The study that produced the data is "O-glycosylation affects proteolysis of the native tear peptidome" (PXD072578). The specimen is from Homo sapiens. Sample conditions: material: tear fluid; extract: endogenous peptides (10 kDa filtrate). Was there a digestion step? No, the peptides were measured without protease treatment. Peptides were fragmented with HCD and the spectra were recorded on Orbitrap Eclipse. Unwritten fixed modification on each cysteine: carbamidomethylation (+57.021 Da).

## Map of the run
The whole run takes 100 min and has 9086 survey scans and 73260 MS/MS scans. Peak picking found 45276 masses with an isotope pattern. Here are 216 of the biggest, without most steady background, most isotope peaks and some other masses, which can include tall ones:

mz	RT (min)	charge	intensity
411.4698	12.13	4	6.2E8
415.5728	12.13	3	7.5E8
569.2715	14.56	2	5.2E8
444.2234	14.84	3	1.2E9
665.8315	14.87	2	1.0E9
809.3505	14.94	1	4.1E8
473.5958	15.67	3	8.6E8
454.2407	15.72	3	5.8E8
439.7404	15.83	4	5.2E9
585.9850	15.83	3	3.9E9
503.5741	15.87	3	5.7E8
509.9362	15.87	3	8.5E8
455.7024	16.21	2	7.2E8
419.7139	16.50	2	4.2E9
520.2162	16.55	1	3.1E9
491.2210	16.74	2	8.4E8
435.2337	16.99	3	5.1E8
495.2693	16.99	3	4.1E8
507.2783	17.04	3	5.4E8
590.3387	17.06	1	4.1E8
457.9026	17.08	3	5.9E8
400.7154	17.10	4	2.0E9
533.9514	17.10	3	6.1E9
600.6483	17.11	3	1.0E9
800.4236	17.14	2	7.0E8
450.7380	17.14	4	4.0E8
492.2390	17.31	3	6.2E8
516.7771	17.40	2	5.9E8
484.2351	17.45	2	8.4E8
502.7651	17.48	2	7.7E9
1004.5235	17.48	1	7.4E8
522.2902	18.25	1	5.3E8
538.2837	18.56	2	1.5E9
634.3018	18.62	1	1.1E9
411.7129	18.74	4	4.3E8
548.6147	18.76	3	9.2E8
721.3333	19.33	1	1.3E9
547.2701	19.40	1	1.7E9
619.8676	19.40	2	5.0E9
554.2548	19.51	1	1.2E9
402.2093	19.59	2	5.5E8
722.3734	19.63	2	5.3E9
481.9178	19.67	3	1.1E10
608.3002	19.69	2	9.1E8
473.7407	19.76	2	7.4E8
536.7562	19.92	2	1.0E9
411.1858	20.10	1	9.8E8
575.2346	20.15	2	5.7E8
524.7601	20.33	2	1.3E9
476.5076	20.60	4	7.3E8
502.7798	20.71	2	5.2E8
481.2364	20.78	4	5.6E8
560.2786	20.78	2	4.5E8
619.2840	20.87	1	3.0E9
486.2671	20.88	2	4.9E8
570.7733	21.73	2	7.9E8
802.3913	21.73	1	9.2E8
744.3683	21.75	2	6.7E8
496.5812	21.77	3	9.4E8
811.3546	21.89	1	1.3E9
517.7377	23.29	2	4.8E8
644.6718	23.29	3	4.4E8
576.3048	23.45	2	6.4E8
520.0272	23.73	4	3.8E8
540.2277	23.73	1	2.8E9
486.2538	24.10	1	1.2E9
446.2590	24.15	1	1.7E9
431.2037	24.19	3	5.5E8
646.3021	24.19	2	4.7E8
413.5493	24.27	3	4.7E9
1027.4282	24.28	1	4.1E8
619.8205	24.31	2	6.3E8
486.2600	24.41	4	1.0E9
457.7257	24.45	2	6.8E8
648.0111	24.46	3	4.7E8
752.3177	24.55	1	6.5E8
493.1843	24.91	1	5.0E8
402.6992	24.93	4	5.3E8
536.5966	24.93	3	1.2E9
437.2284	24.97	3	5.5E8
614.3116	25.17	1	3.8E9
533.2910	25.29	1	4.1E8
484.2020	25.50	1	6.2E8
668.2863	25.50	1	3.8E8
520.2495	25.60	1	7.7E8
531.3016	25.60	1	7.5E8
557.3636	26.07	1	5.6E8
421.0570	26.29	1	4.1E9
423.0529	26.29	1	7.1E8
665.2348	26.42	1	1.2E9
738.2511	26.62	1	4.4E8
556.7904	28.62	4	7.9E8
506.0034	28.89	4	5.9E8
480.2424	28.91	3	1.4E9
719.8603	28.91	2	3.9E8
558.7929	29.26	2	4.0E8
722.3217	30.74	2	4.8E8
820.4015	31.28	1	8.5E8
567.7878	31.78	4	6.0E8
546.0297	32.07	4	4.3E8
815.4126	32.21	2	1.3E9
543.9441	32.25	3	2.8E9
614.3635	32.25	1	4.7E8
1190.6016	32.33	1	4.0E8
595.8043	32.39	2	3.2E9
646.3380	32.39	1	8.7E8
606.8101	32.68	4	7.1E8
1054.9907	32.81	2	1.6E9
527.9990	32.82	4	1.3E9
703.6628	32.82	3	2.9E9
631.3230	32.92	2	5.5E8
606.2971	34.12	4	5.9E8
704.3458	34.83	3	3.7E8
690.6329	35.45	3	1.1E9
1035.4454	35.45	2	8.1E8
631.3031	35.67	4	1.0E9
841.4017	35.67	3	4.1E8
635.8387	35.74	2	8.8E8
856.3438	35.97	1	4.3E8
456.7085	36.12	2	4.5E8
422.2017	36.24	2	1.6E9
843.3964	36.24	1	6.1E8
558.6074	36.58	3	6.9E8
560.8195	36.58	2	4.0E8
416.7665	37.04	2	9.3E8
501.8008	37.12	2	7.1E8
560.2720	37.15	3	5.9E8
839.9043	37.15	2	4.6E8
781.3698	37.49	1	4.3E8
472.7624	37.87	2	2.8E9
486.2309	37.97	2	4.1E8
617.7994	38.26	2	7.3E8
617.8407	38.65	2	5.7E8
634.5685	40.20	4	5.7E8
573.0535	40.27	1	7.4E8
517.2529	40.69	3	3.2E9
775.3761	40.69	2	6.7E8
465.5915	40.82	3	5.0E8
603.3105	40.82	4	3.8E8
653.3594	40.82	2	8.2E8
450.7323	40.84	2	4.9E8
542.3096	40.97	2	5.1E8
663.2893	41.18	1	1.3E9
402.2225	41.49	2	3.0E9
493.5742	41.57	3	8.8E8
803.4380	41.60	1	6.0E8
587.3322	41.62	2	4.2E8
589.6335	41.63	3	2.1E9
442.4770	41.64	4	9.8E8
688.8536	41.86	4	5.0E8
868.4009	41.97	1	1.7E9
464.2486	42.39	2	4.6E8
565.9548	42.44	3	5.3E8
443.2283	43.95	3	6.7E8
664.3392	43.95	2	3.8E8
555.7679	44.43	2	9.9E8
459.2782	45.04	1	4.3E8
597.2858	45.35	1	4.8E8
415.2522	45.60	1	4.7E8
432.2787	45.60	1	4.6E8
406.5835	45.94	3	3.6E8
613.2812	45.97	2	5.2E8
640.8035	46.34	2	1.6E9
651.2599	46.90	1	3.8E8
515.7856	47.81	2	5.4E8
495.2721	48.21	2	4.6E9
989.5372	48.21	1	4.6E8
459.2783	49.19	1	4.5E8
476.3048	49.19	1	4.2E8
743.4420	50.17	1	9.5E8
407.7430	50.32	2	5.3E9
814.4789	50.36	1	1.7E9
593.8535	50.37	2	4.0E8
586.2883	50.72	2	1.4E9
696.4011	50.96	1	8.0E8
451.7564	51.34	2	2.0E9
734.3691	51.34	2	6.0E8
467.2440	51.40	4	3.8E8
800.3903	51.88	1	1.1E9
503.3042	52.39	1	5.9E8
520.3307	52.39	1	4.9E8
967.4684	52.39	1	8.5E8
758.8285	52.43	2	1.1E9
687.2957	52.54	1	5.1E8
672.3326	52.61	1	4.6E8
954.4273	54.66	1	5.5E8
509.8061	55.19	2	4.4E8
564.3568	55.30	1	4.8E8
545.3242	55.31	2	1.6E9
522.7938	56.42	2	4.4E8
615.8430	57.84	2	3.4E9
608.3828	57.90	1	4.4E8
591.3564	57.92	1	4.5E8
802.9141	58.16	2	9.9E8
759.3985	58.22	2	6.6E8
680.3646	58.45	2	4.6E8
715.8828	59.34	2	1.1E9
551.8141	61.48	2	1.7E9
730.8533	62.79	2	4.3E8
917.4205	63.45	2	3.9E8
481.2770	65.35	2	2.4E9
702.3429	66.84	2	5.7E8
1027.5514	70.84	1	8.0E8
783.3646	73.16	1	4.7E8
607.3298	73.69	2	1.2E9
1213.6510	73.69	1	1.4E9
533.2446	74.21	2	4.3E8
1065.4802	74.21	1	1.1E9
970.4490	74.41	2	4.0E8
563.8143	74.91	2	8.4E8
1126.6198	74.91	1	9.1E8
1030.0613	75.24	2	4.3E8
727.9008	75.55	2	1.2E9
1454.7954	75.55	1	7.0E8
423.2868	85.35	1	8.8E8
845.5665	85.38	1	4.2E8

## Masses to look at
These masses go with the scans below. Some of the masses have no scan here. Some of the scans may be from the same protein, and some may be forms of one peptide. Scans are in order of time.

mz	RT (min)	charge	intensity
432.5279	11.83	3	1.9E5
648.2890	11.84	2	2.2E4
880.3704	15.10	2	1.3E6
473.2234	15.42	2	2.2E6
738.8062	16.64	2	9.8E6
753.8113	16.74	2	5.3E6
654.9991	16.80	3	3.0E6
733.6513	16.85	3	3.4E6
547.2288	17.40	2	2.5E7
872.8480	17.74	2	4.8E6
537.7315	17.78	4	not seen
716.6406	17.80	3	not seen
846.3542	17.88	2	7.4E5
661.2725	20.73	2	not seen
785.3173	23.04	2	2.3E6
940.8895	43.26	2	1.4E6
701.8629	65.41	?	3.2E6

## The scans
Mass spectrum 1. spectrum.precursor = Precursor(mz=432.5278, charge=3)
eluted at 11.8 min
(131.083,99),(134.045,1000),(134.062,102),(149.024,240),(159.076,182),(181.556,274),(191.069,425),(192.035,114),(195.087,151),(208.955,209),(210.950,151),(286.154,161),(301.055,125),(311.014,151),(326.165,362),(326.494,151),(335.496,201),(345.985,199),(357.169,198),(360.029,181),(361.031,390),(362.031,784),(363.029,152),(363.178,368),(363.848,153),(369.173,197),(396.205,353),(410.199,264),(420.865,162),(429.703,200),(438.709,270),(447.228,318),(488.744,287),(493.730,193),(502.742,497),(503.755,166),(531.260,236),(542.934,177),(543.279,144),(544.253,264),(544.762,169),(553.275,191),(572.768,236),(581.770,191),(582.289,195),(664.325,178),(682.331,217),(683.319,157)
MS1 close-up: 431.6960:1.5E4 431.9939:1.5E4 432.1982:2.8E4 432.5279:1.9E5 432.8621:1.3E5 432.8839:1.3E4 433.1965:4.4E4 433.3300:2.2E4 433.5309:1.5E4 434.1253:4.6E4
Plausible peptides:
1. ERHGTTHGQTGD (near certain, 99%)
Source protein: Filaggrin-2 (FLG2, Q5D862), a common contaminant
Assignments:
m/z 134.045: y1
m/z 191.069: y2
m/z 286.154: b2
m/z 410.199: b7^2
m/z 429.703: b8-H2O^2
m/z 438.709: b8^2
m/z 493.730: b9-H2O^2
m/z 502.742: b9^2
m/z 544.253: b10-H2O^2
m/z 553.275: b10^2
m/z 572.768: b11-H2O^2
m/z 581.770: b11^2
m/z 664.325: b6-H2O
m/z 682.331: b6

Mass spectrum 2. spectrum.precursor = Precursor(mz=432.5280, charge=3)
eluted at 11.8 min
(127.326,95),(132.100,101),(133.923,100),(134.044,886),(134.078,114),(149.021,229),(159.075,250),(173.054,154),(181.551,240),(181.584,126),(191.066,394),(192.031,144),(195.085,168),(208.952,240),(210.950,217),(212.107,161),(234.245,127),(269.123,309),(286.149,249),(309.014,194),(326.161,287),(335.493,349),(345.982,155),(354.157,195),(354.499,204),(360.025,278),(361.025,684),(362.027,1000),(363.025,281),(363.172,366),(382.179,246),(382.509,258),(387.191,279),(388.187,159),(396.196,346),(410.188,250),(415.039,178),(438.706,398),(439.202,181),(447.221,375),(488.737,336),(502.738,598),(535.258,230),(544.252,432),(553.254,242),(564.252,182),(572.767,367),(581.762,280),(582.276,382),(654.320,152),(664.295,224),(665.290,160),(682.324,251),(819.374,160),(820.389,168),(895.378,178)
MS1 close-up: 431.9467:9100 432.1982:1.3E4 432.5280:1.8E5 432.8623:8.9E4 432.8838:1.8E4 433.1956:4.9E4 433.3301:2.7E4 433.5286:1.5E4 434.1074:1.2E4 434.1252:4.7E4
Same precursor as scan 1 and at about the same time. Recurring here: that scan's b2, b6, b7^2, b8^2, b9^2, b11^2, y1 and y2.
Plausible peptides:
1. ERHGTTHGQTGD (near certain, 99%)
Source protein: Filaggrin-2 (FLG2, Q5D862), a common contaminant
Assignments:
m/z 134.044: y1
m/z 173.054: y2-H2O
m/z 191.066: y2
m/z 212.107: b3^2
m/z 269.123: b2-NH3
m/z 286.149: b2
m/z 410.188: b7^2
m/z 438.706: b8^2
m/z 502.738: b9^2
m/z 544.252: b10-H2O^2
m/z 553.254: b10^2
m/z 564.252: b5-NH3
m/z 572.767: b11-H2O^2
m/z 581.762: b11^2
m/z 665.290: b6-NH3
m/z 682.324: b6
m/z 819.374: b7

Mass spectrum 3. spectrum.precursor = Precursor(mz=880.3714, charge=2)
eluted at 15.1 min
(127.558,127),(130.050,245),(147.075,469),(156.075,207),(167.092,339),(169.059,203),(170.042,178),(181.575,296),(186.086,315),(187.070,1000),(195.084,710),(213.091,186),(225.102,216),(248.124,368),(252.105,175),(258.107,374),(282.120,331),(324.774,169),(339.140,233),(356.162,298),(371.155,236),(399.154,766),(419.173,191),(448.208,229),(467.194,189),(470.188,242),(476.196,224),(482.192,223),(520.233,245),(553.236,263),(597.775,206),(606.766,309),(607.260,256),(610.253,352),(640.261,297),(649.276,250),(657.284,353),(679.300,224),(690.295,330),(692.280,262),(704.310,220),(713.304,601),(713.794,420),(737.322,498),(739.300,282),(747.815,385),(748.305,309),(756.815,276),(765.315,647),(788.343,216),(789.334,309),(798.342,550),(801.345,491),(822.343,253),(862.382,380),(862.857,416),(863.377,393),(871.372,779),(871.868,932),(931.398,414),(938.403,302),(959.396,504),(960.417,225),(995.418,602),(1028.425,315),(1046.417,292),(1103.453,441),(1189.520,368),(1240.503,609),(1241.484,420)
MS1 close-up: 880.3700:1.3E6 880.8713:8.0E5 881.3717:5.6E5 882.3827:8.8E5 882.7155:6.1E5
Plausible peptides:
1. [Gln->pyro-Glu]-QTGEATGHGHSGHGQSTQ (near certain, 99%)
Source protein: Filaggrin-2 (FLG2, Q5D862), a common contaminant
Assignments:
m/z 130.050: y1-NH3
m/z 147.075: y1
m/z 169.059: int(GE-H2O)
m/z 186.086: int(GQ)
m/z 187.070: int(GE)
m/z 213.091: b2
m/z 248.124: y2
m/z 258.107: int(GEA)
m/z 282.120: int(GHS)
m/z 339.140: int(GHSG)
m/z 371.155: a4
m/z 399.154: b4
m/z 470.188: b5
m/z 520.233: y5
m/z 553.236: b6-H2O
m/z 610.253: b7-H2O
m/z 640.261: y6-NH3
m/z 649.276: b14^2
m/z 657.284: y6
m/z 713.304: b15^2
m/z 737.322: y15-NH3^2
m/z 747.815: b16-H2O^2
m/z 748.305: b16-NH3^2
m/z 756.815: b16^2
m/z 765.315: b8
m/z 798.342: b17-H2O^2
m/z 801.345: y8
m/z 822.343: b9
m/z 871.372: p-H2O^2
m/z 871.868: p-NH3^2
m/z 931.398: a10
m/z 938.403: y9
m/z 959.396: b10
m/z 995.418: y10
m/z 1028.425: b11-H2O
m/z 1046.417: b11
m/z 1103.453: b12
m/z 1189.520: y12
m/z 1240.503: b13

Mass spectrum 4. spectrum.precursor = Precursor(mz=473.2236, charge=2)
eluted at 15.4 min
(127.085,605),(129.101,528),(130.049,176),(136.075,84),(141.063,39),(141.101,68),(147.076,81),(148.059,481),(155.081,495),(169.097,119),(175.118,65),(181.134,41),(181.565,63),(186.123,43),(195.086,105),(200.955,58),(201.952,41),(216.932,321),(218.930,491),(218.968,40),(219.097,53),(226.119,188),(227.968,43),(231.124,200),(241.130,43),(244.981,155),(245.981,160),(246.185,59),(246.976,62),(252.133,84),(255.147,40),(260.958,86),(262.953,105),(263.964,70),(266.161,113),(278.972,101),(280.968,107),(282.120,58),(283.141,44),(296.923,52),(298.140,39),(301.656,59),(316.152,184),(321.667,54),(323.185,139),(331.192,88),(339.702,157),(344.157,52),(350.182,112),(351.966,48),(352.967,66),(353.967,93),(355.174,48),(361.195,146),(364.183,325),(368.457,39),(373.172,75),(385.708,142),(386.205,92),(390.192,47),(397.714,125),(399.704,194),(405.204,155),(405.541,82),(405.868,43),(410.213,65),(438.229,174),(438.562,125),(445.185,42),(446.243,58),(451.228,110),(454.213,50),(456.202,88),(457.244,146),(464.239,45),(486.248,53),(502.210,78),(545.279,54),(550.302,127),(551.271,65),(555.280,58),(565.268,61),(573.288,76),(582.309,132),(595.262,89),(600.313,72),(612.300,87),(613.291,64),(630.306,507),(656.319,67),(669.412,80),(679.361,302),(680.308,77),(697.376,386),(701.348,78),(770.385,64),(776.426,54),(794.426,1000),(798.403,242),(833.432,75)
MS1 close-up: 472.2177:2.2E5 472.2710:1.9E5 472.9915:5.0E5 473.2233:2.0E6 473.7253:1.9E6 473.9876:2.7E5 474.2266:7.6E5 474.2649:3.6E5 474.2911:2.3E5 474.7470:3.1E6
Plausible peptides:
1. KHGSYGPAE (near certain, 99%)
Source protein: Filaggrin-2 (FLG2, Q5D862), a common contaminant
Assignments:
m/z 130.049: y1-H2O
m/z 136.075: immonium Y
m/z 148.059: y1
m/z 219.097: y2
m/z 226.119: int(GPA)
m/z 266.161: b2
m/z 282.120: int(HGS)
m/z 298.140: y3-H2O
m/z 316.152: y3
m/z 323.185: b3
m/z 355.174: b7-H2O^2
m/z 364.183: b7^2
m/z 373.172: y4
m/z 399.704: b8^2
m/z 410.213: b4
m/z 445.185: int(HGSY)
m/z 555.280: b5-H2O
m/z 573.288: b5
m/z 612.300: b6-H2O
m/z 630.306: b6
m/z 798.403: b8

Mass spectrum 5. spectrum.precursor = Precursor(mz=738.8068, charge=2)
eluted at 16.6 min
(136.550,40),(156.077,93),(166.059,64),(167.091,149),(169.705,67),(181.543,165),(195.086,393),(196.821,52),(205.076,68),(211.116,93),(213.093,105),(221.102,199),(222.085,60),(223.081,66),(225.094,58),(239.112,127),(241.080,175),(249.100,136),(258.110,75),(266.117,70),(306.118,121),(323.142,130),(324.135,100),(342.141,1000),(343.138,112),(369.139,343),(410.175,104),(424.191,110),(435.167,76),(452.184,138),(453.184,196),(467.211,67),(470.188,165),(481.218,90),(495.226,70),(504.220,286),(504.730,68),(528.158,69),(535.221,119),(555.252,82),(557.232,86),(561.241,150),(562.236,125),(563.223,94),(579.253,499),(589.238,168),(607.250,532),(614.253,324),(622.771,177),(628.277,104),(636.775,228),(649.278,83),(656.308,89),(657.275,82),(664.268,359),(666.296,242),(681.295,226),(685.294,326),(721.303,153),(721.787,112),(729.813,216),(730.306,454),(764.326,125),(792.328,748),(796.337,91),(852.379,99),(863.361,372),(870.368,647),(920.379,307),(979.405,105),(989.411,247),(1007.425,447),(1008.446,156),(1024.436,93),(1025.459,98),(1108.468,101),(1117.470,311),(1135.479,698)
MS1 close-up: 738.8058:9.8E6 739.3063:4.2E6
Plausible peptides:
1. [Gln->pyro-Glu]-QEQTHGQAGSQHGE (near certain, 99%)
Source protein: Filaggrin-2 (FLG2, Q5D862), a common contaminant
Assignments:
m/z 195.086: int(HG)
m/z 221.102: int(TH-H2O)
m/z 239.112: int(TH)
m/z 241.080: b2
m/z 258.110: int(EQ)
m/z 324.135: y3-H2O
m/z 342.141: y3
m/z 369.139: b3
m/z 424.191: int(QTHG)
m/z 452.184: b4-H2O
m/z 470.188: b4
m/z 504.220: b10^2
m/z 557.232: y5
m/z 579.253: a5
m/z 589.238: b5-H2O
m/z 607.250: b5
m/z 614.253: y6
m/z 636.775: b12^2
m/z 664.268: b6
m/z 685.294: y7
m/z 729.813: p-H2O^2
m/z 730.306: p-NH3^2
m/z 792.328: b7
m/z 796.337: y8-NH3
m/z 863.361: b8
m/z 870.368: y9
m/z 920.379: b9
m/z 989.411: b10-H2O
m/z 1007.425: b10
m/z 1108.468: y11
m/z 1117.470: b11-H2O
m/z 1135.479: b11

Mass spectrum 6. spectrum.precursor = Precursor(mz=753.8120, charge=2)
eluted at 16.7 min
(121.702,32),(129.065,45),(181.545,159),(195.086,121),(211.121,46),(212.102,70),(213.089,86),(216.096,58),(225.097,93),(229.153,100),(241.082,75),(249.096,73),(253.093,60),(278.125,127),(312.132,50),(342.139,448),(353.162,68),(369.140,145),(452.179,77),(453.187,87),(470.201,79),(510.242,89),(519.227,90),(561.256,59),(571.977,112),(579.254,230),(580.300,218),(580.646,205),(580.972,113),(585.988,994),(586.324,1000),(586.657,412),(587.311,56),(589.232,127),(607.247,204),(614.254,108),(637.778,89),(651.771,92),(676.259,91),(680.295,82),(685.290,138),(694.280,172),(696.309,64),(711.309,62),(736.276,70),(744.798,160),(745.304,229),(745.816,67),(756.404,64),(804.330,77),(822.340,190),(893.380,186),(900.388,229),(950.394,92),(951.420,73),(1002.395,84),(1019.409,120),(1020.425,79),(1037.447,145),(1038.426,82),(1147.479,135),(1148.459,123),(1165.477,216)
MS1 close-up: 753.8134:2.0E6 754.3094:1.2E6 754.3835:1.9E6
Plausible peptides:
1. [Gln->pyro-Glu]-QEQTHSQAGSQHGE (near certain, 99%)
Source protein: Filaggrin-2 (FLG2, Q5D862), a common contaminant
Assignments:
m/z 129.065: int(AG)
m/z 195.086: int(HG)
m/z 213.089: a2
m/z 216.096: int(SQ)
m/z 225.097: int(HS)
m/z 241.082: b2
m/z 342.139: y3
m/z 369.140: b3
m/z 452.179: b4-H2O
m/z 470.201: y4
m/z 519.227: b10^2
m/z 579.254: a5
m/z 589.232: b5-H2O
m/z 607.247: b5
m/z 614.254: y6
m/z 651.771: b12^2
m/z 676.259: b6-H2O
m/z 680.295: b13^2
m/z 685.290: y7
m/z 694.280: b6
m/z 744.798: p-H2O^2
m/z 745.304: p-NH3^2
m/z 804.330: b7-H2O
m/z 822.340: b7
m/z 893.380: b8
m/z 900.388: y9
m/z 950.394: b9
m/z 1019.409: b10-H2O
m/z 1020.425: y10-NH3
m/z 1037.447: b10
m/z 1147.479: b11-H2O
m/z 1148.459: b11-NH3
m/z 1165.477: b11

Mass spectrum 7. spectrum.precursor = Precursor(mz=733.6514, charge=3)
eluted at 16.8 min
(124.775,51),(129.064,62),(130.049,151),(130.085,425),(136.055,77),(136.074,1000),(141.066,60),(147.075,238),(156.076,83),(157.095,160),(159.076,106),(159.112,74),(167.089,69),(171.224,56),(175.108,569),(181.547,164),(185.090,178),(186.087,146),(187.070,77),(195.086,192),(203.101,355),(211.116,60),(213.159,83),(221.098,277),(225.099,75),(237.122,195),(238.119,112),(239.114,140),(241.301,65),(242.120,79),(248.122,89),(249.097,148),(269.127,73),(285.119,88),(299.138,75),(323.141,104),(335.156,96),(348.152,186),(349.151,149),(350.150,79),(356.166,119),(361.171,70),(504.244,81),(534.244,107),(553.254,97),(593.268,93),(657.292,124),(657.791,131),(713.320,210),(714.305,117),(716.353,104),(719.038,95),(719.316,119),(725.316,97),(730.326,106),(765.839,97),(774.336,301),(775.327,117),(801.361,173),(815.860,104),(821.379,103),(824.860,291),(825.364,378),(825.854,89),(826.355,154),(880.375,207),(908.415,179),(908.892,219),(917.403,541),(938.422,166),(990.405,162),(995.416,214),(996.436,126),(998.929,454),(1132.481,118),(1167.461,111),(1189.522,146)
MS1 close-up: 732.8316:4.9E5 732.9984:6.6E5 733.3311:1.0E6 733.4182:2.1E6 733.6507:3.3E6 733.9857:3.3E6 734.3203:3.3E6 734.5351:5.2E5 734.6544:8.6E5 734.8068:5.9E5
Against scan 3, this peptide measures about 439.20 Da heavier. Shared peaks include that scan's y1, y2, y6, y8, y9, y10 and y12.
Plausible peptides:
1. TTYGQTGEATGHGHSGHGQSTQ (near certain, 99%)
Source protein: Filaggrin-2 (FLG2, Q5D862), a common contaminant
Assignments:
m/z 130.049: y1-NH3
m/z 136.074: immonium Y
m/z 141.066: int(TG-H2O)
m/z 147.075: y1
m/z 159.076: int(TG)
m/z 175.108: a2
m/z 185.090: b2-H2O
m/z 186.087: int(GQ)
m/z 187.070: int(GE)
m/z 195.086: int(GH)
m/z 203.101: b2
m/z 225.099: int(HS)
m/z 248.122: y2
m/z 335.156: y3
m/z 348.152: b3-H2O
m/z 349.151: y7-NH3^2
m/z 657.292: y6
m/z 714.305: y7
m/z 774.336: y16^2
m/z 801.361: y8
m/z 815.860: y17-H2O^2
m/z 824.860: y17^2
m/z 825.364: y17^2 M+1
m/z 880.375: y18-NH3^2
m/z 908.892: y19-NH3^2
m/z 917.403: y19^2
m/z 938.422: y9
m/z 990.405: y20-NH3^2
m/z 995.416: y10
m/z 998.929: y20^2
m/z 1132.481: y11
m/z 1189.522: y12

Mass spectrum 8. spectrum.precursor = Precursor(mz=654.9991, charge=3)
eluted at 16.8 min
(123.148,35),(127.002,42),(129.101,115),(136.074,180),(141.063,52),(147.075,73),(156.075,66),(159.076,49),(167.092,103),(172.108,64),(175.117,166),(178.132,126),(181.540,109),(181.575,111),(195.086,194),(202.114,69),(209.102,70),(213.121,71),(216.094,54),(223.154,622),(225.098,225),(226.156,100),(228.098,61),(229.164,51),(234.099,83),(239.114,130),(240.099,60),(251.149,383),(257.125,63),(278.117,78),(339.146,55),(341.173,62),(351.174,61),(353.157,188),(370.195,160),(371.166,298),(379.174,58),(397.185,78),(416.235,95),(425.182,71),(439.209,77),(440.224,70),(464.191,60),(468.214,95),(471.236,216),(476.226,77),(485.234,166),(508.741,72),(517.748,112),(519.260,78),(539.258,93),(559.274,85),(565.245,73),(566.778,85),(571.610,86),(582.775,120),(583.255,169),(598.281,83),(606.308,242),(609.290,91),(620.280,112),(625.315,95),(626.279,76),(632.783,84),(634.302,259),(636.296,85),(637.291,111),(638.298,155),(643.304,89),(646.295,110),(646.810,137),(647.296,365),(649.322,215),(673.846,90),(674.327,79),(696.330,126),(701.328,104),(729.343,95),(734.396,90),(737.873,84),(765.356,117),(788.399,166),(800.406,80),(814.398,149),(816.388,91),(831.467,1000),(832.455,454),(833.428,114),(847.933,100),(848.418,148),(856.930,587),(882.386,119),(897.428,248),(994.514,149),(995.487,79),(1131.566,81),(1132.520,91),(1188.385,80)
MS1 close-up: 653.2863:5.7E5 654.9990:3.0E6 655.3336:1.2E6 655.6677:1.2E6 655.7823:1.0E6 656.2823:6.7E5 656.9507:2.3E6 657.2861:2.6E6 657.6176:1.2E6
Plausible peptides:
1. HIHTQAGSHYPKSGSTVR (very likely, 90%)
Source protein: Filaggrin-2 (FLG2, Q5D862), a common contaminant
Assignments:
m/z 136.074: immonium Y
m/z 175.117: y1
m/z 223.154: a2
m/z 251.149: b2
m/z 257.125: int(QAG)
m/z 353.157: int(AGSH)
m/z 370.195: b3-H2O
m/z 416.235: y8^2
m/z 476.226: b9-H2O^2
m/z 485.234: b9^2
m/z 566.778: b10^2
m/z 606.308: y6
m/z 649.322: p-NH3^3
m/z 673.846: y13^2
m/z 737.873: y14^2
m/z 788.399: y15^2
m/z 814.398: b8-H2O
m/z 831.467: y8
m/z 847.933: y16-H2O^2
m/z 848.418: y16-NH3^2
m/z 856.930: y16^2
m/z 994.514: y9
m/z 1132.520: b10

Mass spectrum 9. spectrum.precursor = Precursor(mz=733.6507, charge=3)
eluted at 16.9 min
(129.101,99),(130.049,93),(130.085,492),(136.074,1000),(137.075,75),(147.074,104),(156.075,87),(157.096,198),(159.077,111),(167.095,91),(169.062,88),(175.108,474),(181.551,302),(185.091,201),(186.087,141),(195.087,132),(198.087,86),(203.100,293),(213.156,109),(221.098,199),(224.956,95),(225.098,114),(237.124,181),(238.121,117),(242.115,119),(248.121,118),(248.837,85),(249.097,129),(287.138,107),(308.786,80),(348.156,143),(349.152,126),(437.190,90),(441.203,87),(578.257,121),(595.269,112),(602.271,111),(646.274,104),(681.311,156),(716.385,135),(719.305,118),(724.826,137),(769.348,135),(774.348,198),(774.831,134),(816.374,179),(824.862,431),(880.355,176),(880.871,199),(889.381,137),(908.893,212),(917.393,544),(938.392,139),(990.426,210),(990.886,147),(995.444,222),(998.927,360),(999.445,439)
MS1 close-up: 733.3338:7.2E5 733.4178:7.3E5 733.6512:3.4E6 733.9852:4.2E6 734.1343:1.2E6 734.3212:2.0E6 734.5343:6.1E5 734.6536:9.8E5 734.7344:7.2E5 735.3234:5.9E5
Same precursor as scan 7 and at about the same time. Recurring here: that scan's b2, y1, y2, y16^2, y17^2, y19^2 and y20^2.
Plausible peptides:
1. TTYGQTGEATGHGHSGHGQSTQ (very likely, 90%)
Source protein: Filaggrin-2 (FLG2, Q5D862), a common contaminant
Assignments:
m/z 130.049: y1-NH3
m/z 136.074: immonium Y
m/z 147.074: y1
m/z 159.077: int(TG)
m/z 175.108: a2
m/z 185.091: b2-H2O
m/z 186.087: int(GQ)
m/z 195.087: int(GH)
m/z 203.100: b2
m/z 225.098: int(HS)
m/z 248.121: y2
m/z 348.156: b3-H2O
m/z 349.152: y7-NH3^2
m/z 595.269: y12^2
m/z 681.311: y14^2
m/z 774.348: y16^2
m/z 824.862: y17^2
m/z 880.355: y18-NH3^2
m/z 908.893: y19-NH3^2
m/z 917.393: y19^2
m/z 938.392: y9
m/z 990.426: y20-NH3^2
m/z 995.444: y10
m/z 998.927: y20^2

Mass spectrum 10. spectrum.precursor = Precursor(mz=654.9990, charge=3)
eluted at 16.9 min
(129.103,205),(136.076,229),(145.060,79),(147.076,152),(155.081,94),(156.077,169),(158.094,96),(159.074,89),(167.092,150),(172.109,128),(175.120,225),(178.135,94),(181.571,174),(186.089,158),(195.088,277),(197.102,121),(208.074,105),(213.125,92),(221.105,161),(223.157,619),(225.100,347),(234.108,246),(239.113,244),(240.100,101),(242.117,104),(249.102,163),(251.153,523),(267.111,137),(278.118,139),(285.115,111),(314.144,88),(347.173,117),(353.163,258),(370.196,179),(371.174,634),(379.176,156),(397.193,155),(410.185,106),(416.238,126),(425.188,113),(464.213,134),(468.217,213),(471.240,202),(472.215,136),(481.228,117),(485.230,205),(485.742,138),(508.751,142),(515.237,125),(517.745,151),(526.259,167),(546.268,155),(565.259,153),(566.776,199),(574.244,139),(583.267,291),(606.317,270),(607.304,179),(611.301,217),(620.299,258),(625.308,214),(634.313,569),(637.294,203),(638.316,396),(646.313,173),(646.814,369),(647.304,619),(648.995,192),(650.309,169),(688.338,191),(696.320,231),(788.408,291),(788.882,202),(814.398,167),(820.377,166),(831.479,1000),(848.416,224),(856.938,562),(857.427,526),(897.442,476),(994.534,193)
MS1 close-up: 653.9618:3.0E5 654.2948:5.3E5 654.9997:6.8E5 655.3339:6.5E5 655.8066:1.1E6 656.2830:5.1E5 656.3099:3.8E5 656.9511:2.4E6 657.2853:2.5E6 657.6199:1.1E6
Same precursor as scan 8 and at about the same time. The peaks in common include scan 8's b10^2, y1, y6, y8, y8^2, y9, y15^2 and y16^2.
Plausible peptides:
1. HIHTQAGSHYPKSGSTVR (very likely, 90%)
Source protein: Filaggrin-2 (FLG2, Q5D862), a common contaminant
Assignments:
m/z 136.076: immonium Y
m/z 158.094: y1-NH3
m/z 175.120: y1
m/z 223.157: a2
m/z 251.153: b2
m/z 370.196: b3-H2O
m/z 416.238: y8^2
m/z 471.240: b4-H2O
m/z 485.230: b9^2
m/z 566.776: b10^2
m/z 606.317: y6
m/z 638.316: y12^2
m/z 648.995: p-H2O^3
m/z 788.408: y15^2
m/z 814.398: b8-H2O
m/z 831.479: y8
m/z 848.416: y16-NH3^2
m/z 856.938: y16^2
m/z 994.534: y9

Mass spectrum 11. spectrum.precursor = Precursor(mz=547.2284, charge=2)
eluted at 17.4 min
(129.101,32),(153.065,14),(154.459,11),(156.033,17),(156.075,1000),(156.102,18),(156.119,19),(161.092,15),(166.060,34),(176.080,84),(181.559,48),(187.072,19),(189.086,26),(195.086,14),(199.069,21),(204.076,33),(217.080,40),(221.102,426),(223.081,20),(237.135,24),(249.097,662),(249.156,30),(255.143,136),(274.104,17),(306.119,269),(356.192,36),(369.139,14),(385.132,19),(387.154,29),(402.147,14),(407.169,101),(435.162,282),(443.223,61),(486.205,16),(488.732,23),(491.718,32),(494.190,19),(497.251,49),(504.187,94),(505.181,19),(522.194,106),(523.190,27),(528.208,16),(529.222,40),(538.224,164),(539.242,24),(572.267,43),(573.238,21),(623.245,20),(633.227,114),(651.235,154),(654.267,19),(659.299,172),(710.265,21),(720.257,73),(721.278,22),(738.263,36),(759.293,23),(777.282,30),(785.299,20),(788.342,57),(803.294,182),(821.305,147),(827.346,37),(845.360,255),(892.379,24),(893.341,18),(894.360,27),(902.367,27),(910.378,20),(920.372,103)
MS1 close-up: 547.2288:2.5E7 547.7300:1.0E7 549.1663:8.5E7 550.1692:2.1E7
Plausible peptides:
1. [Gln->pyro-Glu]-QHGESESTVH (near certain, 99%)
Source protein: Filaggrin-2 (FLG2, Q5D862), a common contaminant
Assignments:
m/z 156.075: y1
m/z 161.092: int(ST-CO)
m/z 187.072: int(GE)
m/z 189.086: int(ST)
m/z 195.086: int(HG)
m/z 199.069: int(ES-H2O)
m/z 217.080: int(ES)
m/z 221.102: a2
m/z 237.135: y2-H2O
m/z 249.097: b2
m/z 255.143: y2
m/z 274.104: int(GES)
m/z 306.119: b3
m/z 356.192: y3
m/z 407.169: a4
m/z 435.162: b4
m/z 443.223: y4
m/z 491.718: y9^2
m/z 504.187: b5-H2O
m/z 522.194: b5
m/z 538.224: p-H2O^2
m/z 572.267: y5
m/z 633.227: b6-H2O
m/z 651.235: b6
m/z 659.299: y6
m/z 720.257: b7-H2O
m/z 738.263: b7
m/z 788.342: y7
m/z 821.305: b8-H2O
m/z 827.346: y8-H2O
m/z 845.360: y8
m/z 920.372: b9-H2O

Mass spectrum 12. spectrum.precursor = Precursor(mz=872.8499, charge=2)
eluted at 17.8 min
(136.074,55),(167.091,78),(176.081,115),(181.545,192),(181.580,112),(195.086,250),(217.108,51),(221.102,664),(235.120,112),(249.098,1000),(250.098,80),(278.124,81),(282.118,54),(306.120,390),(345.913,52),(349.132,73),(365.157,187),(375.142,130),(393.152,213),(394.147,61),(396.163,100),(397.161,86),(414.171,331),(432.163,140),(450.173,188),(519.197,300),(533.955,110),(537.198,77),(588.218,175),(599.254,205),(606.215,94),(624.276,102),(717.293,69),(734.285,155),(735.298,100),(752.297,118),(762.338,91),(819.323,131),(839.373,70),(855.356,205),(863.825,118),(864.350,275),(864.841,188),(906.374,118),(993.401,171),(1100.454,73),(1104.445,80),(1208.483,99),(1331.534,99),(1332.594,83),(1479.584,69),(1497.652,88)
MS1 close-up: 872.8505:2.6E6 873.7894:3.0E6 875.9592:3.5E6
Plausible peptides:
1. [Gln->pyro-Glu]-QHGSGSSQSSGYGQHGSN (near certain, 99%)
Source protein: Filaggrin-2 (FLG2, Q5D862), a common contaminant
Assignments:
m/z 136.074: immonium Y
m/z 167.091: int(HG-CO)
m/z 195.086: int(HG)
m/z 221.102: a2
m/z 249.098: b2
m/z 278.124: a3
m/z 282.118: int(HGS)
m/z 306.120: b3
m/z 365.157: a4
m/z 375.142: b4-H2O
m/z 393.152: b4
m/z 396.163: y4-H2O
m/z 414.171: y4
m/z 432.163: b5-H2O
m/z 450.173: b5
m/z 519.197: b6-H2O
m/z 537.198: b6
m/z 599.254: y6
m/z 734.285: b8-H2O
m/z 752.297: b8
m/z 906.374: y9
m/z 993.401: y10
m/z 1104.445: y11-NH3
m/z 1208.483: y12
m/z 1331.534: b14
m/z 1479.584: y16-NH3

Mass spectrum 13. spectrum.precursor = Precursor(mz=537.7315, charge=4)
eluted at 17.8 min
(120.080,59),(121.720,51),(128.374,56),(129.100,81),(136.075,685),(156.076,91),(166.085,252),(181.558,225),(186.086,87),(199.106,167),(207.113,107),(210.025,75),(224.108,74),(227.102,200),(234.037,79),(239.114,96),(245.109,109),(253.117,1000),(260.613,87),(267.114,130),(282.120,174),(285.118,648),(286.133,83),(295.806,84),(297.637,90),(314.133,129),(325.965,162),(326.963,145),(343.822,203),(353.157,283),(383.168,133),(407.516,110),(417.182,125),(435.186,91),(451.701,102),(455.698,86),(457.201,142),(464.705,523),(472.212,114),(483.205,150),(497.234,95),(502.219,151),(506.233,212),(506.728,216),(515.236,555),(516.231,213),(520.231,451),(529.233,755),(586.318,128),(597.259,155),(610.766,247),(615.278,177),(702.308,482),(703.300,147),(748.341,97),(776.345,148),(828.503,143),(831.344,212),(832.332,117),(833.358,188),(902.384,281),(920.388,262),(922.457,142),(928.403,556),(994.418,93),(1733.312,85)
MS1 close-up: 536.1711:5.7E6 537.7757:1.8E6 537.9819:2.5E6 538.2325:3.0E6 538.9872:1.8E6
Plausible peptides:
1. SGHTHGQAGSHYPESGSSVHE (near certain, 99%)
Source protein: Filaggrin-2 (FLG2, Q5D862), a common contaminant
Assignments:
m/z 136.075: immonium Y
m/z 186.086: int(GQ)
m/z 199.106: int(PE-CO)
m/z 227.102: int(PE)
m/z 239.114: int(HT)
m/z 260.613: b5^2
m/z 267.114: y2-H2O
m/z 282.120: b3
m/z 285.118: y2
m/z 314.133: int(PES)
m/z 353.157: b7^2
m/z 383.168: b4
m/z 407.516: b12^3
m/z 417.182: b9^2
m/z 451.701: b10-H2O^2
m/z 455.698: y9-H2O^2
m/z 464.705: y9^2
m/z 502.219: b5-H2O
m/z 520.231: b5
m/z 529.233: b11^2
m/z 597.259: y6-H2O
m/z 610.766: b12^2
m/z 615.278: y6
m/z 702.308: y7
m/z 776.345: b8
m/z 831.344: y8
m/z 833.358: b9
m/z 902.384: b10-H2O
m/z 920.388: b10
m/z 928.403: y9

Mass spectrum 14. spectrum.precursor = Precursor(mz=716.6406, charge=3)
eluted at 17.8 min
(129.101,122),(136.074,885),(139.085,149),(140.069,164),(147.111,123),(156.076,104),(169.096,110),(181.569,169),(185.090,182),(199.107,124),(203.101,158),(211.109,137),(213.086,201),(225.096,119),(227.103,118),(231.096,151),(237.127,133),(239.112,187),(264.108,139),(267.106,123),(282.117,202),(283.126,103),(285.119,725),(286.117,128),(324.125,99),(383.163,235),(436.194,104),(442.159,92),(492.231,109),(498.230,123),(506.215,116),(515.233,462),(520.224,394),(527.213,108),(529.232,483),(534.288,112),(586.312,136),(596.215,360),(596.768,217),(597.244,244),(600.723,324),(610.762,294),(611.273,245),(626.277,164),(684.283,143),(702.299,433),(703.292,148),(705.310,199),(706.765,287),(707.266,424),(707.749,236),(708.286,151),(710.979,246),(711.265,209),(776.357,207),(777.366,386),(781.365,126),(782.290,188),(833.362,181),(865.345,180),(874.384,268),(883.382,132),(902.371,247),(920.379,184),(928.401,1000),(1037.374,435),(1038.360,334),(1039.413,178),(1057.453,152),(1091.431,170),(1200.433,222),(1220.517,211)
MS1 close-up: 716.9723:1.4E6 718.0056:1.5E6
The same neutral mass as scan 13, in a different charge state and at about the same time. The peaks in common include that scan's b8, b9, b10, b11^2, b12^2, y2, y7 and y9.
Plausible peptides:
1. SGHTHGQAGSHYPESGSSVHE (near certain, 99%)
Source protein: Filaggrin-2 (FLG2, Q5D862), a common contaminant
Assignments:
m/z 136.074: immonium Y
m/z 199.107: int(PE-CO)
m/z 225.096: int(SH)
m/z 227.103: int(PE)
m/z 239.112: int(HT)
m/z 264.108: b3-H2O
m/z 267.106: y2-H2O
m/z 282.117: b3
m/z 285.119: y2
m/z 383.163: b4
m/z 492.231: a5
m/z 520.224: b5
m/z 529.232: b11^2
m/z 610.762: b12^2
m/z 684.283: y7-H2O
m/z 702.299: y7
m/z 705.310: b7
m/z 710.979: p-NH3^3
m/z 776.357: b8
m/z 833.362: b9
m/z 874.384: y17-H2O^2
m/z 883.382: y17^2
m/z 902.371: b10-H2O
m/z 920.379: b10
m/z 928.401: y9
m/z 1057.453: b11
m/z 1220.517: b12

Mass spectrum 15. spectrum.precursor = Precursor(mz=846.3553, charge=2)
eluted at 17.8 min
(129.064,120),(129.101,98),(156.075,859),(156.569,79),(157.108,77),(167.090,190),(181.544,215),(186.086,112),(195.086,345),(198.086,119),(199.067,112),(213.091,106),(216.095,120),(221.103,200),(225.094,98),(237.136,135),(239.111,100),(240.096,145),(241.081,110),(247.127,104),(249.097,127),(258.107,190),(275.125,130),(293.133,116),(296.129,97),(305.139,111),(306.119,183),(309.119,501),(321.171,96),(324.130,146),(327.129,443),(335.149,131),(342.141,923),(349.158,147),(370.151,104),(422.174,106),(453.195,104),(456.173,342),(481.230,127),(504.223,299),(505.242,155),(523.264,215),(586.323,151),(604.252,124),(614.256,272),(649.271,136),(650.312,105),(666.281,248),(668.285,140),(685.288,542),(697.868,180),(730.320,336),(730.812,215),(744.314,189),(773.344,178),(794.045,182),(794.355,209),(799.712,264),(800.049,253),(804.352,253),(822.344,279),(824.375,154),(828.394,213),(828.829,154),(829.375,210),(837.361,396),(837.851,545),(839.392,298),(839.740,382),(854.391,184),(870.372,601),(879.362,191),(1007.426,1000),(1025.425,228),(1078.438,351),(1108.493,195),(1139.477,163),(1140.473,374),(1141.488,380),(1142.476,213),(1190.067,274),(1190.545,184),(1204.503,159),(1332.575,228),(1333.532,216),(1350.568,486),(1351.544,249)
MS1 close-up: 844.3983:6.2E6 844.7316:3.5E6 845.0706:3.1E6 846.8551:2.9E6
Compared with scan 5, the neutral mass is about 215.10 Da heavier. Recurring here: that scan's y3, y6 and y9. Shifted by that mass: scan 5's b2 to 456.173 (b4 here), b4 to 685.288 (b6 here), b5 to 822.344 (b7 here), b6 to 879.362 (b8 here), b7 to 1007.426 (b9 here).
Plausible peptides:
1. [Gln->pyro-Glu]-QSQEQTHGQAGSQHGE (near certain, 99%)
Source protein: Filaggrin-2 (FLG2, Q5D862), a common contaminant
Assignments:
m/z 186.086: int(GQ)
m/z 195.086: int(HG)
m/z 258.107: int(QE)
m/z 309.119: b3-H2O
m/z 324.130: y3-H2O
m/z 327.129: b3
m/z 342.141: y3
m/z 456.173: b4
m/z 504.223: y10^2
m/z 614.256: y6
m/z 685.288: b6
m/z 744.314: b14^2
m/z 822.344: b7
m/z 837.361: p-H2O^2
m/z 837.851: p-NH3^2
m/z 870.372: y9
m/z 879.362: b8
m/z 1007.426: b9
m/z 1078.438: b10
m/z 1108.493: y11
m/z 1204.503: b12-H2O
m/z 1332.575: b13-H2O
m/z 1333.532: b13-NH3
m/z 1350.568: b13

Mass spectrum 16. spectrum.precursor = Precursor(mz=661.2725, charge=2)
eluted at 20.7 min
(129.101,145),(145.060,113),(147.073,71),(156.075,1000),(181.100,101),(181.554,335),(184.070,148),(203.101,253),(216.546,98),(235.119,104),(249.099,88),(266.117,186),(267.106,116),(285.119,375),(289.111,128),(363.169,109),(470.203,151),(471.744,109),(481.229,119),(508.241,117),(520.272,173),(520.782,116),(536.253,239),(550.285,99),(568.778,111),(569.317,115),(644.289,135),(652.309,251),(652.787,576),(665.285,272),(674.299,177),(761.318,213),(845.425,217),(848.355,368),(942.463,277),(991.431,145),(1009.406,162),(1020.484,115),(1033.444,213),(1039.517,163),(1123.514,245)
Plausible peptides:
1. GSGSGQSSGFGQHE (near certain, 99%)
Source protein: Filaggrin-2 (FLG2, Q5D862), a common contaminant
Assignments:
m/z 145.060: b2
m/z 184.070: b3-H2O
m/z 267.106: y2-H2O
m/z 285.119: y2
m/z 289.111: b4
m/z 470.203: y4
m/z 674.299: y6
m/z 761.318: y7
m/z 848.355: y8
m/z 1033.444: y10

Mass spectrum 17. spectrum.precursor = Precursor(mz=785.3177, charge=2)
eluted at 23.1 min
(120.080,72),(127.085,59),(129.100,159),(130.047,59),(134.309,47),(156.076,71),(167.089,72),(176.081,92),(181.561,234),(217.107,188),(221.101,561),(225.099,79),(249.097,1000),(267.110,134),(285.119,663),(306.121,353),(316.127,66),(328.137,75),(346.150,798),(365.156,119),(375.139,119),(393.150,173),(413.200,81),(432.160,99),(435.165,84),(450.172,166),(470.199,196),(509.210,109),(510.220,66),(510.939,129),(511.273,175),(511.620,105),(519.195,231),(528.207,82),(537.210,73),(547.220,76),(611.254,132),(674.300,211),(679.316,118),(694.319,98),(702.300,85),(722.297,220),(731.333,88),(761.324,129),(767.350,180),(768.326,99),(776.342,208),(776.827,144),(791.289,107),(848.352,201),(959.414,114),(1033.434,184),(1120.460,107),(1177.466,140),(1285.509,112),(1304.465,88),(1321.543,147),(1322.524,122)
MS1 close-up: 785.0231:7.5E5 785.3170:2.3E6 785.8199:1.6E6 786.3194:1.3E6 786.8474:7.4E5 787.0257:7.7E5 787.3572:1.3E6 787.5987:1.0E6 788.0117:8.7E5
Relative to scan 16, this peptide measures about 248.09 Da heavier. Recurring here: that scan's y2, y4, y6, y7, y8 and y10. Shifted by that mass: scan 16's b2 to 393.150 (b4 here), b4 to 537.210 (b6 here).
Plausible peptides:
1. [Gln->pyro-Glu]-QHGSGSGQSSGFGQHE (near certain, 99%)
Source protein: Filaggrin-2 (FLG2, Q5D862), a common contaminant
Assignments:
m/z 120.080: immonium F
m/z 221.101: a2
m/z 249.097: b2
m/z 267.110: y2-H2O
m/z 285.119: y2
m/z 306.121: b3
m/z 365.156: a4
m/z 375.139: b4-H2O
m/z 393.150: b4
m/z 432.160: b5-H2O
m/z 450.172: b5
m/z 470.199: y4
m/z 509.210: a6
m/z 519.195: b6-H2O
m/z 537.210: b6
m/z 674.300: y6
m/z 722.297: b8
m/z 761.324: y7
m/z 848.352: y8
m/z 1033.434: y10
m/z 1120.460: y11
m/z 1177.466: y12
m/z 1285.509: b14
m/z 1321.543: y14

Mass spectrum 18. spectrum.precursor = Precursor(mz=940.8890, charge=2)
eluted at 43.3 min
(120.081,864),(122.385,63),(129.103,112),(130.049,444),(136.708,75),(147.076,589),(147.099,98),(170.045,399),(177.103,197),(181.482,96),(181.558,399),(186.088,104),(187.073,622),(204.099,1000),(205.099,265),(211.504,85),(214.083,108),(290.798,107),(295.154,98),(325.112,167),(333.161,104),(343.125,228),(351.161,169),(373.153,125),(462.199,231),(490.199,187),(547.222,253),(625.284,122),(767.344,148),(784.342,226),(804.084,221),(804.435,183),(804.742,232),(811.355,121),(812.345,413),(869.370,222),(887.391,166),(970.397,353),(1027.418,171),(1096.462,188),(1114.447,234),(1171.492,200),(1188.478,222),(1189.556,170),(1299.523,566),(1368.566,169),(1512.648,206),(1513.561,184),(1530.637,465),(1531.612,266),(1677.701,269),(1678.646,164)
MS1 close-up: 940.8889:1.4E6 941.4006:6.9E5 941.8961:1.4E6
Plausible peptides:
1. [Gln->pyro-Glu]-QSSGFGQHGTGSGQSSGFGQ (near certain, 99%)
Source protein: Filaggrin-2 (FLG2, Q5D862), a common contaminant
Assignments:
m/z 120.081: immonium F
m/z 130.049: y1-NH3
m/z 147.076: y1
m/z 177.103: int(GF-CO)
m/z 186.088: y2-H2O
m/z 187.073: y2-NH3
m/z 204.099: y2
m/z 205.099: int(GF)
m/z 325.112: b4-H2O
m/z 343.125: b4
m/z 351.161: y3
m/z 462.199: a5
m/z 490.199: b5
m/z 547.222: b6
m/z 767.344: y8
m/z 784.342: a8
m/z 812.345: b8
m/z 869.370: b9
m/z 970.397: b10
m/z 1027.418: b11
m/z 1096.462: b12-H2O
m/z 1114.447: b12
m/z 1171.492: b13
m/z 1299.523: b14
m/z 1368.566: b15-H2O
m/z 1512.648: b17-H2O
m/z 1530.637: b17
m/z 1677.701: b18

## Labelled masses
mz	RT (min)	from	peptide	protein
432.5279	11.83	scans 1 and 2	ERHGTTHGQTGD	FLG2, a contaminant
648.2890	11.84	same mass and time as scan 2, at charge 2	ERHGTTHGQTGD	FLG2, a contaminant
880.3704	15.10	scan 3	[Gln->pyro-Glu]-QTGEATGHGHSGHGQSTQ	FLG2, a contaminant
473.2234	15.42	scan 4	KHGSYGPAE	FLG2, a contaminant
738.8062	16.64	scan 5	[Gln->pyro-Glu]-QEQTHGQAGSQHGE	FLG2, a contaminant
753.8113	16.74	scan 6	[Gln->pyro-Glu]-QEQTHSQAGSQHGE	FLG2, a contaminant
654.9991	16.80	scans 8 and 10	HIHTQAGSHYPKSGSTVR	FLG2, a contaminant
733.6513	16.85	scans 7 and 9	TTYGQTGEATGHGHSGHGQSTQ	FLG2, a contaminant
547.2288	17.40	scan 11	[Gln->pyro-Glu]-QHGESESTVH	FLG2, a contaminant
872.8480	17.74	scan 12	[Gln->pyro-Glu]-QHGSGSSQSSGYGQHGSN	FLG2, a contaminant
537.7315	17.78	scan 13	SGHTHGQAGSHYPESGSSVHE	FLG2, a contaminant
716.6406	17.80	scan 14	SGHTHGQAGSHYPESGSSVHE	FLG2, a contaminant
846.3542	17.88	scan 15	[Gln->pyro-Glu]-QSQEQTHGQAGSQHGE	FLG2, a contaminant
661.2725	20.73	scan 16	GSGSGQSSGFGQHE	FLG2, a contaminant
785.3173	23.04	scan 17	[Gln->pyro-Glu]-QHGSGSGQSSGFGQHE	FLG2, a contaminant
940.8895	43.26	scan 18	[Gln->pyro-Glu]-QSSGFGQHGTGSGQSSGFGQ	FLG2, a contaminant
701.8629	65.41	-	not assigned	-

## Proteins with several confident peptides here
- Scans 1, 2, 3, 4, 5, 6, 7, 8, 9, 10, 11, 12, 13, 14, 15, 16, 17 and 18: 14 peptides of Filaggrin-2 (FLG2, Q5D862), a common contaminant. These scans cover residues 595-610, 1047-1066, 1078-1095, 1291-1308, 1366-1385, 1390-1411, 1441-1456, 1690-1701, 1972-1992 and 2345-2353 of its 2391 residues.